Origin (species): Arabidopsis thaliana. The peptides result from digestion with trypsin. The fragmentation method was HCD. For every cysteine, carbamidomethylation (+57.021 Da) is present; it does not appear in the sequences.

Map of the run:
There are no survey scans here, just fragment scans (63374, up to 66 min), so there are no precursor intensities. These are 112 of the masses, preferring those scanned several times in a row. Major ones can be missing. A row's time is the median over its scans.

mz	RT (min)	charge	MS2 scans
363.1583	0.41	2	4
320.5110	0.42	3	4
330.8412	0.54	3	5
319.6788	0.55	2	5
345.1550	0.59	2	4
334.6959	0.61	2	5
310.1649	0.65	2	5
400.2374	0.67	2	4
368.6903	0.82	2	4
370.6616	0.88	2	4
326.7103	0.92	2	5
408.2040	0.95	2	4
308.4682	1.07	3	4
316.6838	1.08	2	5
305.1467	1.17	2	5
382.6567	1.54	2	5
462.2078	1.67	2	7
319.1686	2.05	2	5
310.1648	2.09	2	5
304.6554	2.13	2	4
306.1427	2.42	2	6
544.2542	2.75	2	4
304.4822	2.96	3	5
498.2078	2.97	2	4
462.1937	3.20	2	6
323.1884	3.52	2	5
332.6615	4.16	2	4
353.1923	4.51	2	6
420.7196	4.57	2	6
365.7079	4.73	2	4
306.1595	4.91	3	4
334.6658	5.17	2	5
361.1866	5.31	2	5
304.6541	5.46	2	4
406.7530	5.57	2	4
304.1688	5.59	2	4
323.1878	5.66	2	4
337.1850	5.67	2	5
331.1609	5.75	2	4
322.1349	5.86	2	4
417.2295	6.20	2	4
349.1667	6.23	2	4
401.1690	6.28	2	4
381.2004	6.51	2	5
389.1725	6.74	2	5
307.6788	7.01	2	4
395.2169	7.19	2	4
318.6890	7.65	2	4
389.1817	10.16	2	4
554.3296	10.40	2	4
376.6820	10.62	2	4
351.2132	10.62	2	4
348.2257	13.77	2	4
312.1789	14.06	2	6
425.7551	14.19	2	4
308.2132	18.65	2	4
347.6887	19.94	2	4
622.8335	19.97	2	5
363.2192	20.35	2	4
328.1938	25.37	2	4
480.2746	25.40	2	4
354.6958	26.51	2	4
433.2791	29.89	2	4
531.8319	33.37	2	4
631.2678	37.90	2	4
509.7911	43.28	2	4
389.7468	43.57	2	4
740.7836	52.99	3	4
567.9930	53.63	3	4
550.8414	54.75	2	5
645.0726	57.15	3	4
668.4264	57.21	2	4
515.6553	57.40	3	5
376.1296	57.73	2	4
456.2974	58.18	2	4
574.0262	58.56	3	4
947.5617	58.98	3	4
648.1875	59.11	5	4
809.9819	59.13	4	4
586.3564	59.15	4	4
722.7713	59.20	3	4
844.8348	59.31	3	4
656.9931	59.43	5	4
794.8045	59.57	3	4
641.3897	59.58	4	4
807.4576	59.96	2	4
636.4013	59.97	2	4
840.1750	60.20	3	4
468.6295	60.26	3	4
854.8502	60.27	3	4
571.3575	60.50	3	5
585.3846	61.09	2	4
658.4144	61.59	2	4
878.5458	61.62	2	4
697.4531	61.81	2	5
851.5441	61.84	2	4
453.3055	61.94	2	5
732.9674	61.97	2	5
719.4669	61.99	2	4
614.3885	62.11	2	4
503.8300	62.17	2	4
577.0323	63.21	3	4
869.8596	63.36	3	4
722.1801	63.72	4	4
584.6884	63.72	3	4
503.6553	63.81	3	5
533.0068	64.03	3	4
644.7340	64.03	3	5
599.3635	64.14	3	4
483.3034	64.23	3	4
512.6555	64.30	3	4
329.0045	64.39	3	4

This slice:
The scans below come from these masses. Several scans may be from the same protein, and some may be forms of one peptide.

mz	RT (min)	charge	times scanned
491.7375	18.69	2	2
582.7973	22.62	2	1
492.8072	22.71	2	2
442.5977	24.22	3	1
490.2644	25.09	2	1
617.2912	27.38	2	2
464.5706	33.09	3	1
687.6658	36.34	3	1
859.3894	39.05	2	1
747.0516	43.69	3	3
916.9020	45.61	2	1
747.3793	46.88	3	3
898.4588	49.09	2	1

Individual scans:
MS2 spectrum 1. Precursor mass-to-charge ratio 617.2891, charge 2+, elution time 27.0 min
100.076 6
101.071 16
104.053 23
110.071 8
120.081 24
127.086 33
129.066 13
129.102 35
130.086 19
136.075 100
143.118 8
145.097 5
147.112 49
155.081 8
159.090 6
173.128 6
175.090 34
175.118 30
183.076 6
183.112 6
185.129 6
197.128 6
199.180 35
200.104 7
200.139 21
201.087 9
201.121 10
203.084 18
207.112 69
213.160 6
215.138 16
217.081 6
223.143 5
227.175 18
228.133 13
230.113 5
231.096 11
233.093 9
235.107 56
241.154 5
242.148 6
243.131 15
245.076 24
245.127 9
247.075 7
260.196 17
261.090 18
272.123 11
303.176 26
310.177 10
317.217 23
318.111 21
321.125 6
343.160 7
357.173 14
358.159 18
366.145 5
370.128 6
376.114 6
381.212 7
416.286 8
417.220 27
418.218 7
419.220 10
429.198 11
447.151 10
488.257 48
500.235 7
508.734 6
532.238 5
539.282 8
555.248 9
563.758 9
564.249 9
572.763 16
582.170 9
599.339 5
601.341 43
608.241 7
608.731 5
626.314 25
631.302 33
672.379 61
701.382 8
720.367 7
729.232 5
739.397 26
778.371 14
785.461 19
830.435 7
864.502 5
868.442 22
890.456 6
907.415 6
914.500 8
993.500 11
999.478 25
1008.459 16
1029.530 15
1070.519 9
Candidate sequences:
1. YAMELSSAAYK [90%]
Source protein: Lipoxygenase 6, chloroplastic (LOX6, Q9CAG3)
Explained peaks:
m/z 136.075: imm(Y)
m/z 207.112: a2
m/z 235.107: b2
m/z 147.112: y1
m/z 129.102: y1-H2O
m/z 739.397: y7
m/z 999.478: y9
m/z 626.314: y6
m/z 104.053: imm(M)
m/z 868.442: y8
m/z 130.086: y1-NH3
m/z 310.177: y2
m/z 1070.519: y10
m/z 539.282: y5
m/z 381.212: y3
m/z 230.113: int(SAA)
m/z 366.145: b3

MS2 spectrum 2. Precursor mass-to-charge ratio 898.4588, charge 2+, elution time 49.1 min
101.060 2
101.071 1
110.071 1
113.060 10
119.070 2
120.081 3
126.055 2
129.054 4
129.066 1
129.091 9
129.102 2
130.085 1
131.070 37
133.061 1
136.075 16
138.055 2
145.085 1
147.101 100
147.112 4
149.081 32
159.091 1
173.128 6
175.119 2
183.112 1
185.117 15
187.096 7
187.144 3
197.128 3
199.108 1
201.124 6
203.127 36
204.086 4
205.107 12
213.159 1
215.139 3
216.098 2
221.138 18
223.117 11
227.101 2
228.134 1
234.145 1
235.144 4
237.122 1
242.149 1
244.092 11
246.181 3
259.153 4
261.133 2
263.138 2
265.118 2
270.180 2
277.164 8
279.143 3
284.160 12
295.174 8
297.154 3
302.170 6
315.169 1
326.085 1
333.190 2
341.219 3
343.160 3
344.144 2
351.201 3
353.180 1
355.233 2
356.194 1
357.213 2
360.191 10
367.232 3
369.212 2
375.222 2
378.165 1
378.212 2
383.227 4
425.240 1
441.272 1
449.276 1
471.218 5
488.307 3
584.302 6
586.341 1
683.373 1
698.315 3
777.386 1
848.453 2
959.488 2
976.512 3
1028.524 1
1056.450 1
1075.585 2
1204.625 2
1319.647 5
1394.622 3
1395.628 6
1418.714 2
Candidate sequences:
1. LTYVDEVQCTVLEVK [90%]
Source protein: Eukaryotic translation initiation factor 5B (AT9943_LOCUS5686, A0A7G2E3E1)
Explained peaks:
m/z 136.075: imm(Y)
m/z 360.191: b3-H2O
m/z 1319.647: y11
m/z 147.112: y1
m/z 246.181: y2
m/z 215.139: b2
m/z 976.512: y8
m/z 197.128: b2-H2O
m/z 488.307: y4
m/z 187.144: a2
m/z 848.453: y7
m/z 1075.585: y9
m/z 375.222: y3
m/z 129.102: y1-H2O
m/z 357.213: y3-H2O
m/z 1204.625: y10
m/z 1418.714: y12
m/z 959.488: y8-NH3
m/z 130.085: y1-NH3
m/z 101.071: imm(Q)

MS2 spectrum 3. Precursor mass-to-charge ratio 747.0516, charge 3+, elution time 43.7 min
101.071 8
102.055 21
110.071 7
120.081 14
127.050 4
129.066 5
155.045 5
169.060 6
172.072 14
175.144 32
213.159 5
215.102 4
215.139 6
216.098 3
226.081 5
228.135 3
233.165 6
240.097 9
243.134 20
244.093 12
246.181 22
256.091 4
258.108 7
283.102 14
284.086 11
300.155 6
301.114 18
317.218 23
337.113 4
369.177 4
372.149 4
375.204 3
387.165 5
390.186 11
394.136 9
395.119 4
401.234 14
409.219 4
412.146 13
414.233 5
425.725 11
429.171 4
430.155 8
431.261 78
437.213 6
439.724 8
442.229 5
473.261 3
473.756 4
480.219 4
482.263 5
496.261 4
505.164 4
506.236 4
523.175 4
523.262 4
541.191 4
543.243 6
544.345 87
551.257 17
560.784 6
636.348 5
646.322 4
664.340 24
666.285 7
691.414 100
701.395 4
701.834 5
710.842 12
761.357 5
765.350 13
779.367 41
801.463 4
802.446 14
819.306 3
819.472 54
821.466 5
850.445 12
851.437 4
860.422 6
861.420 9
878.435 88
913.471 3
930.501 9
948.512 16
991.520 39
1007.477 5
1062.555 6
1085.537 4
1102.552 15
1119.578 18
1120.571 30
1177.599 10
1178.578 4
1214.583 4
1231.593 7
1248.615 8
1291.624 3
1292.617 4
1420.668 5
Candidate sequences:
1. DVEHNAADVIIDAGGTWKVTK [75%]
2. another sequence or form [25%]
Source protein: E4 SUMO-protein ligase PIAL2 (PIAL2, F4JYG0), if the peptide is right
Explained peaks:
m/z 819.472: y7
m/z 102.055: imm(E)
m/z 948.512: y18^2+
m/z 802.446: y7-NH3
m/z 401.234: y7-H2O^2+
m/z 710.842: b14^2+
m/z 1177.599: b11
m/z 930.501: y9-NH3
m/z 110.071: imm(H)
m/z 666.285: b6
m/z 1062.555: y10
m/z 636.348: y12-NH3^2+
m/z 1420.668: b14
m/z 701.834: b14-H2O^2+
m/z 801.463: y7-H2O
m/z 523.262: y10-NH3^2+
m/z 1292.617: b12
m/z 215.102: b2

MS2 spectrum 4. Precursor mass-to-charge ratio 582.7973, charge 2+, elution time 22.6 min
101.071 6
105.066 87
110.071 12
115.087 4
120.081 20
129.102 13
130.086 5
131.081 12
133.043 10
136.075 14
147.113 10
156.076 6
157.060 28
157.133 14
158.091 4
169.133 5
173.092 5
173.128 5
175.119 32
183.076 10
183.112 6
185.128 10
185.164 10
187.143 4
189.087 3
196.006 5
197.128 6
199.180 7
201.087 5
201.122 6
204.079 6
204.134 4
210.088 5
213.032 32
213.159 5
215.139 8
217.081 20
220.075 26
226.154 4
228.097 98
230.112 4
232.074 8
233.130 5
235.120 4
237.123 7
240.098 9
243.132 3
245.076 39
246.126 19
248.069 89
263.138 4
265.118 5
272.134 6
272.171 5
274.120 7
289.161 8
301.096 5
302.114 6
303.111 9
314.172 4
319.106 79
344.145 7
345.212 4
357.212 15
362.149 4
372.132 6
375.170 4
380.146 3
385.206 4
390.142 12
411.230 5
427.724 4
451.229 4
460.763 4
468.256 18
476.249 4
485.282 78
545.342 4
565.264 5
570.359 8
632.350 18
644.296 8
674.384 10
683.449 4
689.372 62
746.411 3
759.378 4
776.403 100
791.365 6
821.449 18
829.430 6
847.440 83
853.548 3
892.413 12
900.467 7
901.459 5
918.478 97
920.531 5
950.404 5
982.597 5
Candidate sequences:
1. DEVFEEIKR [90%]
Source protein: Lipoxygenase 6, chloroplastic (LOX6, Q9CAG3)
Explained peaks:
m/z 245.076: b2
m/z 175.119: y1
m/z 120.081: imm(F)
m/z 217.081: a2
m/z 821.449: y6
m/z 674.384: y5
m/z 344.145: b3
m/z 411.230: y6^2+
m/z 920.531: y7
m/z 460.763: y7^2+
m/z 545.342: y4
m/z 158.091: y1-NH3

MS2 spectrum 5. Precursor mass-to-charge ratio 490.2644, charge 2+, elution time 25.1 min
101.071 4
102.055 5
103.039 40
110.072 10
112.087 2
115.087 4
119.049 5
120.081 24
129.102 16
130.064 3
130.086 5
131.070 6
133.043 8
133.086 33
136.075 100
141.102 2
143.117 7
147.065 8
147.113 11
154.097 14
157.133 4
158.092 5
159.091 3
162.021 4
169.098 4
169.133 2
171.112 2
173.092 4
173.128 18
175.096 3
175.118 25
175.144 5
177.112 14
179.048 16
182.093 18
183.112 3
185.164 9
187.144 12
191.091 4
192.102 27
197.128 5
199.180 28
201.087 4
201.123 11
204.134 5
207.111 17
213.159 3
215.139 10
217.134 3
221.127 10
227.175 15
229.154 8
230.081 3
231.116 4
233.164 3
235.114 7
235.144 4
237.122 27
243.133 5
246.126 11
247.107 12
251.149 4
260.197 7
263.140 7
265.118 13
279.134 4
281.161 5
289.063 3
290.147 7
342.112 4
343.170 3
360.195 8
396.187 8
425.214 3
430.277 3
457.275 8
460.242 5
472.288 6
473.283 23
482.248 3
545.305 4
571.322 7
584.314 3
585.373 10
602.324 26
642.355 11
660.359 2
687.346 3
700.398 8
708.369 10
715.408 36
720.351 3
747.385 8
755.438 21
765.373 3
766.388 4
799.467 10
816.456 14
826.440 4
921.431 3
Candidate sequences:
1. YTLEINAR [99%]
Source protein: Lipoxygenase 6, chloroplastic (LOX6, Q9CAG3)
Explained peaks:
m/z 136.075: imm(Y)
m/z 715.408: y6
m/z 237.122: a2
m/z 602.324: y5
m/z 175.118: y1
m/z 473.283: y4
m/z 816.456: y7
m/z 265.118: b2
m/z 247.107: b2-H2O
m/z 360.195: y3
m/z 158.092: y1-NH3
m/z 102.055: imm(E)
m/z 584.314: y5-H2O
m/z 343.170: y3-NH3
m/z 112.087: imm(R-NH3)

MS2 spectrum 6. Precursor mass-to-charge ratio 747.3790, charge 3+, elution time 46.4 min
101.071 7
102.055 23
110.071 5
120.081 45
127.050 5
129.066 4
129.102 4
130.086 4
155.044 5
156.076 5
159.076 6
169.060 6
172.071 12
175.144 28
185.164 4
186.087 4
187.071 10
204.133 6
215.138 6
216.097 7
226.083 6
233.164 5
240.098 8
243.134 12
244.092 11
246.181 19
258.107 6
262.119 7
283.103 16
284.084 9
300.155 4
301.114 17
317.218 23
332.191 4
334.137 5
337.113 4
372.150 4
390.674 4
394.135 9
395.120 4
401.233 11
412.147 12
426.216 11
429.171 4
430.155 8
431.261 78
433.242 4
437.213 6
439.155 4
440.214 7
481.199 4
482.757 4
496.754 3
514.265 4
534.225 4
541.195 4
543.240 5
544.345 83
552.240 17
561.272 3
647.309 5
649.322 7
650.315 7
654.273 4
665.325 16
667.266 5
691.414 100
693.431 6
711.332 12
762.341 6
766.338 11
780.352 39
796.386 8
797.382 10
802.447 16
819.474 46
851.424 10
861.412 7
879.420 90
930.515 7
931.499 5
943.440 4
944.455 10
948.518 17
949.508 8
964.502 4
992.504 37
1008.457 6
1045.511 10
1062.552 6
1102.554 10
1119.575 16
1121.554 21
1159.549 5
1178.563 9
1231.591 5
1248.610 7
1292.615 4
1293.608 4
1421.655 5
Candidate sequences: unknown

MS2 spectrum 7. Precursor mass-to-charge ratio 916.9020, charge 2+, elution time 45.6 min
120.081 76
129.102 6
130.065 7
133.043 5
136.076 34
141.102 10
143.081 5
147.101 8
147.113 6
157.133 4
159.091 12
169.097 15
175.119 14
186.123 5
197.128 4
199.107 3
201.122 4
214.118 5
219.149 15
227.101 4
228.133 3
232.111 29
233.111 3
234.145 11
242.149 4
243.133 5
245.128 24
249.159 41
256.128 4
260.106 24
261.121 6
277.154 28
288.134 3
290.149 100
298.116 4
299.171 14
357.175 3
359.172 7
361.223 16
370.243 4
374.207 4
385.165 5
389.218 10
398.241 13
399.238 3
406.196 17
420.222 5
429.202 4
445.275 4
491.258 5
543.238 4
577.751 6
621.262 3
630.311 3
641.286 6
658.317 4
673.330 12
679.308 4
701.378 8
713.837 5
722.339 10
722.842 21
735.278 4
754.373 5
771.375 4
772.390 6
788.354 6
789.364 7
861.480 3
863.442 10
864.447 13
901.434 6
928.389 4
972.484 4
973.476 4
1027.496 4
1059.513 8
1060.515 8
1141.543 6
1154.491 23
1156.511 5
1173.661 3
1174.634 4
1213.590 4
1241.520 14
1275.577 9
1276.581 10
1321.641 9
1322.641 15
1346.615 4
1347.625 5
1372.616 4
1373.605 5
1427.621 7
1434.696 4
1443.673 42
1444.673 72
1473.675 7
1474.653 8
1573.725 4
Candidate sequences:
1. YLEWSPENCYAWSK [99%]
Source protein: Cell cycle control crn (Crooked neck) protein-like (Q8GTX9)
Explained peaks:
m/z 249.159: a2
m/z 136.076: imm(Y)
m/z 277.154: b2
m/z 1154.491: y9
m/z 406.196: b3
m/z 1241.520: y10
m/z 159.091: imm(W)
m/z 234.145: y2
m/z 1427.621: y11
m/z 147.113: y1
m/z 577.751: y9^2+
m/z 129.102: y1-H2O
m/z 133.043: imm(C(cam))
m/z 420.222: y3
m/z 491.258: y4
m/z 928.389: y7
m/z 735.278: int(PENCYA)
m/z 679.308: b5
m/z 621.262: y10^2+

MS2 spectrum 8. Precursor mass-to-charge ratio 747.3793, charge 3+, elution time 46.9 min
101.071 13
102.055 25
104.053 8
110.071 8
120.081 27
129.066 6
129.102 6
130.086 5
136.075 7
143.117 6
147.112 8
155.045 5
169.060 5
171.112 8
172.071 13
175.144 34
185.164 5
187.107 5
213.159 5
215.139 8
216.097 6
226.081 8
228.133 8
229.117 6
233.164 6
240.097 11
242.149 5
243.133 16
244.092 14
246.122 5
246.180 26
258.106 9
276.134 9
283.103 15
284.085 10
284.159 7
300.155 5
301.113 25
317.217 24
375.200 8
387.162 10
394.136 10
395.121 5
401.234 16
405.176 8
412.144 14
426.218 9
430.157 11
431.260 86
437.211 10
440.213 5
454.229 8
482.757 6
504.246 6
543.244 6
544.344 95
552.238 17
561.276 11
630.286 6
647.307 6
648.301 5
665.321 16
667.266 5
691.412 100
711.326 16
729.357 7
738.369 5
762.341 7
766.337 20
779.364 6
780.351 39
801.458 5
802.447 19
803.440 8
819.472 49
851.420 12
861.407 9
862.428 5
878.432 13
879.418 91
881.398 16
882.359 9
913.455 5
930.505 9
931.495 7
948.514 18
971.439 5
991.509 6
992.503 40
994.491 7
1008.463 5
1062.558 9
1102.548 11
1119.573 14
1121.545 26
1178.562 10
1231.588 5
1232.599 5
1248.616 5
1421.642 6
Candidate sequences:
1. VGGSLSPAFTIDEATSYINAVK [30%]
2. DVEHN(deam)AADVIIDAGGTWKVTK [5%]
3. another sequence or form [65%]
Explained peaks under the best match:
m/z 544.344: y5
m/z 431.260: y4
m/z 120.081: imm(F)
m/z 246.180: y2
m/z 102.055: imm(E)
m/z 317.217: y3
m/z 948.514: y9-H2O
m/z 147.112: y1
m/z 136.075: imm(Y)
m/z 129.102: a2
m/z 130.086: y1-NH3

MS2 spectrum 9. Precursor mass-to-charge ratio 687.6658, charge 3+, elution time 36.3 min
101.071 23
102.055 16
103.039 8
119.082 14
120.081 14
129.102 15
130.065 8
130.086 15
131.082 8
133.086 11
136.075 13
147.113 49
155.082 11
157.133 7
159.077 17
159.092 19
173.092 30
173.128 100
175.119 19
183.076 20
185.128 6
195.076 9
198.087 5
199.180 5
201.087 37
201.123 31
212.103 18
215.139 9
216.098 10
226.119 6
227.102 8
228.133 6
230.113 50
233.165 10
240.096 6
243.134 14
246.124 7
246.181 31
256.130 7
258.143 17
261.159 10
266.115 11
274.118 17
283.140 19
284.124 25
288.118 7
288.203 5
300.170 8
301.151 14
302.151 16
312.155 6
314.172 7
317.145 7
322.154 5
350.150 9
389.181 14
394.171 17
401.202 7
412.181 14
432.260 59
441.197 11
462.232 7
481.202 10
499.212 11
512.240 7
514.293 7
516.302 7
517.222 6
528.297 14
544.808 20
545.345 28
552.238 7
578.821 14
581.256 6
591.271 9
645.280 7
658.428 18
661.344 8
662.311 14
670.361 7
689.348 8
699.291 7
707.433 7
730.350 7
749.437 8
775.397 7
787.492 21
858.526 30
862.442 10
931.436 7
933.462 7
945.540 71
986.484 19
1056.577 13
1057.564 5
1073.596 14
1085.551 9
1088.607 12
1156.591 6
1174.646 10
Candidate sequences:
1. SIGASWSDTAVQATCTHLR [90%]
Source protein: Alpha/beta-Hydrolases superfamily protein (C24_LOCUS12314, A0A5S9XBD3)
Explained peaks:
m/z 173.128: a2
m/z 201.123: b2
m/z 101.071: imm(Q)
m/z 175.119: y1
m/z 159.092: imm(W)
m/z 986.484: y8
m/z 258.143: b3
m/z 1085.551: y9
m/z 730.350: y13^2+
m/z 1156.591: y10
m/z 288.203: y2
Probably co-isolated: EATQSAEIIWVK, 2+, precursor 687.87. Ions: y1 147.113, b2 201.087, y2 246.181, y3 432.260, b5 517.222, y4 545.345, y5 658.428, y8 945.540, y9 1073.596, y10 1174.646

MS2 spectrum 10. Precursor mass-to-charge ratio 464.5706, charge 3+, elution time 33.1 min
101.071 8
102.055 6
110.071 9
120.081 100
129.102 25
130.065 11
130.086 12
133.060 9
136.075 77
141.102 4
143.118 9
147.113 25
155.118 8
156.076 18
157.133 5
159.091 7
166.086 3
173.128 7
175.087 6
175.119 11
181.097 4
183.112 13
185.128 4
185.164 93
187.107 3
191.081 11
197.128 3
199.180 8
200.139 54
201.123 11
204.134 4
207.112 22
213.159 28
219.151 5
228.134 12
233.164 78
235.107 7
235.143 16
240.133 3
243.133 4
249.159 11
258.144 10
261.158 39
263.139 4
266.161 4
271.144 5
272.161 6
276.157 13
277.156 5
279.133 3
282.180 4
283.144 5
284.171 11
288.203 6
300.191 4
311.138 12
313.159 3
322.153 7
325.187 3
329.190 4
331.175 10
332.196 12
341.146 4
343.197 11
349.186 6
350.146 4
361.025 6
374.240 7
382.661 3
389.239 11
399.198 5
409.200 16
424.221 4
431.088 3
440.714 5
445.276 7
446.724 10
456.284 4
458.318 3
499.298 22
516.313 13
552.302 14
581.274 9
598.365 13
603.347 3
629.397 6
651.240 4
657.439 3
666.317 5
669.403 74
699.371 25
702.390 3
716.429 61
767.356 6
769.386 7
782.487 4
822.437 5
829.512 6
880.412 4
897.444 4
Candidate sequences:
1. LFSFQEQIDHK [99%]
Source protein: Alpha/beta-Hydrolases superfamily protein (C24_LOCUS12314, A0A5S9XBD3)
Explained peaks:
m/z 120.081: imm(F)
m/z 233.164: a2
m/z 261.158: b2
m/z 147.113: y1
m/z 129.102: y1-H2O
m/z 130.086: y1-NH3
m/z 284.171: y2
m/z 110.071: imm(H)
m/z 101.071: imm(Q)
m/z 769.386: y6
m/z 102.055: imm(E)
m/z 399.198: y3
m/z 440.714: y7-NH3^2+
m/z 266.161: y2-H2O
m/z 897.444: y7
m/z 880.412: b7
Probably co-isolated: VISLAALNK, 2+, precursor 464.79. Ions: b2 213.159, b3 300.191, y3 374.240, y4 445.276, y5 516.313, y6 629.397, y7 716.429, y8 829.512

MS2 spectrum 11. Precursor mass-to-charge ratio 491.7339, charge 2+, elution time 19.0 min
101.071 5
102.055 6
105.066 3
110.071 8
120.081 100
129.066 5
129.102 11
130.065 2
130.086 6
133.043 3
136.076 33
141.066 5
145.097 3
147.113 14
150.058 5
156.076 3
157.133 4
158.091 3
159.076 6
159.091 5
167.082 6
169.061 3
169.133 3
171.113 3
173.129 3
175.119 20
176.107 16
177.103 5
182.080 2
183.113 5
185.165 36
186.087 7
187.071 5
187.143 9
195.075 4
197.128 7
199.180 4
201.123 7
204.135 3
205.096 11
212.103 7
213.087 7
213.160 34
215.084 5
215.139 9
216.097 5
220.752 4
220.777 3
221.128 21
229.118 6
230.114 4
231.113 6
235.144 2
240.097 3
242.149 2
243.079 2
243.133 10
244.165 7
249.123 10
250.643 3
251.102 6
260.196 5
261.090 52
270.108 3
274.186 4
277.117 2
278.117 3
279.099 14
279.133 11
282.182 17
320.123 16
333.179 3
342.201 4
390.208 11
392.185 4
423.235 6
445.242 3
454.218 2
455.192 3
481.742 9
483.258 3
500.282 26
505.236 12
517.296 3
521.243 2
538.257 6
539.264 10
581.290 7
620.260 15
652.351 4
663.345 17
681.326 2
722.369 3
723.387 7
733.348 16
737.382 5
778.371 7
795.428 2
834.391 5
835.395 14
Candidate sequences:
1. FGDYPVER [98%]
Source protein: Xyloglucan 6-xylosyltransferase 2 (XXT2, O22775) (or a close relative)
Explained peaks:
m/z 120.081: imm(F)
m/z 136.076: imm(Y)
m/z 500.282: y4
m/z 175.119: y1
m/z 663.345: y5
m/z 320.123: b3
m/z 835.395: y7
m/z 205.096: b2
m/z 778.371: y6
m/z 102.055: imm(E)
m/z 177.103: a2
m/z 158.091: y1-NH3
m/z 483.258: y4-NH3
m/z 250.643: y4^2+

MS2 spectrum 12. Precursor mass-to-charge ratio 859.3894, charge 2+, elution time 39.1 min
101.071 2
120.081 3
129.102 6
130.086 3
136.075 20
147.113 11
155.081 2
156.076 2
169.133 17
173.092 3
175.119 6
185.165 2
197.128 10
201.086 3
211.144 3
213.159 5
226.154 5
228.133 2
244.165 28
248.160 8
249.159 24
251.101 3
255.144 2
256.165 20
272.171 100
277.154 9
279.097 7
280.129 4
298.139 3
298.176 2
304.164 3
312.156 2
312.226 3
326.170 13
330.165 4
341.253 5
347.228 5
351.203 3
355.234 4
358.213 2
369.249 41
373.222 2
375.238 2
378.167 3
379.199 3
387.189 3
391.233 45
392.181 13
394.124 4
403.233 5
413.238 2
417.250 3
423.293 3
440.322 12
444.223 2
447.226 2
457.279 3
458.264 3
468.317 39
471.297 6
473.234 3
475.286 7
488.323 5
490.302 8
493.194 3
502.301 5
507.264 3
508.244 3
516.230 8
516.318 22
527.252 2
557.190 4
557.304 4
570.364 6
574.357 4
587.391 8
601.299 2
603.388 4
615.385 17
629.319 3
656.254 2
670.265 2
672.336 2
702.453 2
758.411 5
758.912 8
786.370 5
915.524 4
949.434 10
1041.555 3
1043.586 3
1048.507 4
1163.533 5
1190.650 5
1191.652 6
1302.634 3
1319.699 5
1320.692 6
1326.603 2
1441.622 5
Candidate sequences:
1. IYDYDVYNDLGDPR [99%]
Source protein: Lipoxygenase 6, chloroplastic (LOX6, Q9CAG3)
Explained peaks:
m/z 272.171: y2
m/z 249.159: a2
m/z 136.075: imm(Y)
m/z 392.181: b3
m/z 949.434: y8
m/z 277.154: b2
m/z 175.119: y1
m/z 786.370: y7
m/z 1441.622: y12
m/z 1163.533: y10
m/z 394.124: int(DYD)
m/z 557.304: y5
m/z 1048.507: y9
m/z 557.190: int(YDYD)
m/z 378.167: int(YDV)
m/z 493.194: int(DYDV)
m/z 1326.603: y11
m/z 670.265: b5
m/z 672.336: y6
m/z 444.223: y4
m/z 255.144: y2-NH3
Probably co-isolated: EAPVEFQNNLVQVTK, 2+, precursor 858.45. Ions: y1 147.113, b2 201.086, y2 248.160, b3 298.139, y3 347.228, y4 475.286, y5 574.357, y8 915.524, y9 1043.586, y10 1190.650, y11 1319.699

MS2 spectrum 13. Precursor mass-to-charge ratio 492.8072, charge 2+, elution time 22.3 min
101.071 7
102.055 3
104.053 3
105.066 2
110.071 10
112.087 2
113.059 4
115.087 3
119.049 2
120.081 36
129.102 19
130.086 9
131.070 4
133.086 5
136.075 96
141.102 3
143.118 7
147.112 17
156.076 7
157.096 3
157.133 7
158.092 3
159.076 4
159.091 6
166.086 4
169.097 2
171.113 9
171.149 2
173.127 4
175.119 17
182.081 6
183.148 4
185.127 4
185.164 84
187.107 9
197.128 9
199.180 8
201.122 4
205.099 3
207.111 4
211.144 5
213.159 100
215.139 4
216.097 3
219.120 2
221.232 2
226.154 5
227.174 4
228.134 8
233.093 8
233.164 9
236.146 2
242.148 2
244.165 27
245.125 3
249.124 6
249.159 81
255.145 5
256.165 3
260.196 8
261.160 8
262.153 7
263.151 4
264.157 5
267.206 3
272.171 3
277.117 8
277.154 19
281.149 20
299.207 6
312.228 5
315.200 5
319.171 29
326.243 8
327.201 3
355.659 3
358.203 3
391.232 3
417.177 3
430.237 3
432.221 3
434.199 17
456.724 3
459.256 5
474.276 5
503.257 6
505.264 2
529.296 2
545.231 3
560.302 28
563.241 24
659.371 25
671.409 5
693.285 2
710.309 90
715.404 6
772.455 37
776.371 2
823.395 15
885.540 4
Candidate sequences:
1. VLLVTGSAPK [99%]
Source protein: Xyloglucan 6-xylosyltransferase 2 (XXT2, O22775) (or a close relative)
Explained peaks:
m/z 213.159: b2
m/z 185.164: a2
m/z 772.455: y8
m/z 560.302: y6
m/z 244.165: y2
m/z 659.371: y7
m/z 129.102: y1-H2O
m/z 147.112: y1
m/z 130.086: y1-NH3
m/z 326.243: b3
m/z 459.256: y5
m/z 315.200: y3
m/z 226.154: y2-H2O
m/z 885.540: y9
m/z 216.097: int(GSA)

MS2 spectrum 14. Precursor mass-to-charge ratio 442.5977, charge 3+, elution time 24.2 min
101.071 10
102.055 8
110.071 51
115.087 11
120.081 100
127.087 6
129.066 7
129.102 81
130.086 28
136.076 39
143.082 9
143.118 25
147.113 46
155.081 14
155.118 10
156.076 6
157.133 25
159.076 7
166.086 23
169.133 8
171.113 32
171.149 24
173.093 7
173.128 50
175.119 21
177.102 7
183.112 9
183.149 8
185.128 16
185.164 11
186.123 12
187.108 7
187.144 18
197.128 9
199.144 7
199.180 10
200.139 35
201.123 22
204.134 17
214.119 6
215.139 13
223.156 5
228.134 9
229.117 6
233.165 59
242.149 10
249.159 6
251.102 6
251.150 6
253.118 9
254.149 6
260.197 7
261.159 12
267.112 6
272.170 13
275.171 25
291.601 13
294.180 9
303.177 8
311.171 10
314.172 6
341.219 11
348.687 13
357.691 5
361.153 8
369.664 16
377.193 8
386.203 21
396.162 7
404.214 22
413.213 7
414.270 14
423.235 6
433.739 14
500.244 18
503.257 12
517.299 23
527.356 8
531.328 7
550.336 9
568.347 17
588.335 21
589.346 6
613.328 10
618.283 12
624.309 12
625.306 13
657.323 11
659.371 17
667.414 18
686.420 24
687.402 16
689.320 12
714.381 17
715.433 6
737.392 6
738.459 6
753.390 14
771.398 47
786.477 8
Candidate sequences:
1. AGLKPTVAAIEAGK [99%]
Source protein: 1-deoxy-D-xylulose 5-phosphate reductoisomerase, chloroplastic (DXR, Q9XFS9)
Explained peaks:
m/z 129.102: y1-H2O
m/z 147.113: y1
m/z 130.086: y1-NH3
m/z 275.171: y3
m/z 517.299: y5
m/z 404.214: y4
m/z 588.335: y6
m/z 386.203: y4-H2O
m/z 667.414: b7
m/z 568.347: b6
m/z 659.371: y7
m/z 204.134: y2
m/z 186.123: y2-H2O
m/z 242.149: b3
m/z 101.071: a2
m/z 550.336: b6-H2O
m/z 102.055: imm(E)
m/z 187.108: y2-NH3
m/z 129.066: b2

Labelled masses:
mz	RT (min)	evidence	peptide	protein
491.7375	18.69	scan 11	FGDYPVER	XXT2 (or a close relative)
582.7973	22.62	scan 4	DEVFEEIKR	LOX6
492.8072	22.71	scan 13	VLLVTGSAPK	XXT2 (or a close relative)
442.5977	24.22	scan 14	AGLKPTVAAIEAGK	DXR
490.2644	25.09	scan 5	YTLEINAR	LOX6
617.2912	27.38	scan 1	YAMELSSAAYK	LOX6
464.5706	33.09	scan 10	LFSFQEQIDHK	Alpha/beta-Hydrolases superfamily protein (A0A5S9XBD3)
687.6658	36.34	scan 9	SIGASWSDTAVQATCTHLR	Alpha/beta-Hydrolases superfamily protein (A0A5S9XBD3)
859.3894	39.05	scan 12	IYDYDVYNDLGDPR	LOX6
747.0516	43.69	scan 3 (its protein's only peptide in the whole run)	DVEHNAADVIIDAGGTWKVTK (uncertain)	PIAL2, if the peptide is right (rests on one peptide)
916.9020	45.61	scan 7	YLEWSPENCYAWSK	Cell cycle control crn (Crooked neck) protein-like (Q8GTX9)
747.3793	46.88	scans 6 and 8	VGGSLSPAFTIDEATSYINAVK (only a guess)	-
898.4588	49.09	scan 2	LTYVDEVQCTVLEVK	Eukaryotic translation initiation factor 5B (A0A7G2E3E1)

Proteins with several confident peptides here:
- Scans 1, 4, 5 and 12: 4 peptides of Lipoxygenase 6, chloroplastic (LOX6, Q9CAG3). These scans cover residues 254-267, 315-323, 610-617 and 638-648 of its 917 residues.
- Scans 9 and 10: 2 peptides of Alpha/beta-Hydrolases superfamily protein (C24_LOCUS12314, A0A5S9XBD3). These scans cover residues 89-99 and 194-212 of its 312 residues.
- Scans 11 and 13: 2 peptides of Xyloglucan 6-xylosyltransferase 2 (XXT2, O22775). These scans cover residues 152-161 and 388-395 of its 461 residues. Each could also come from a close relative.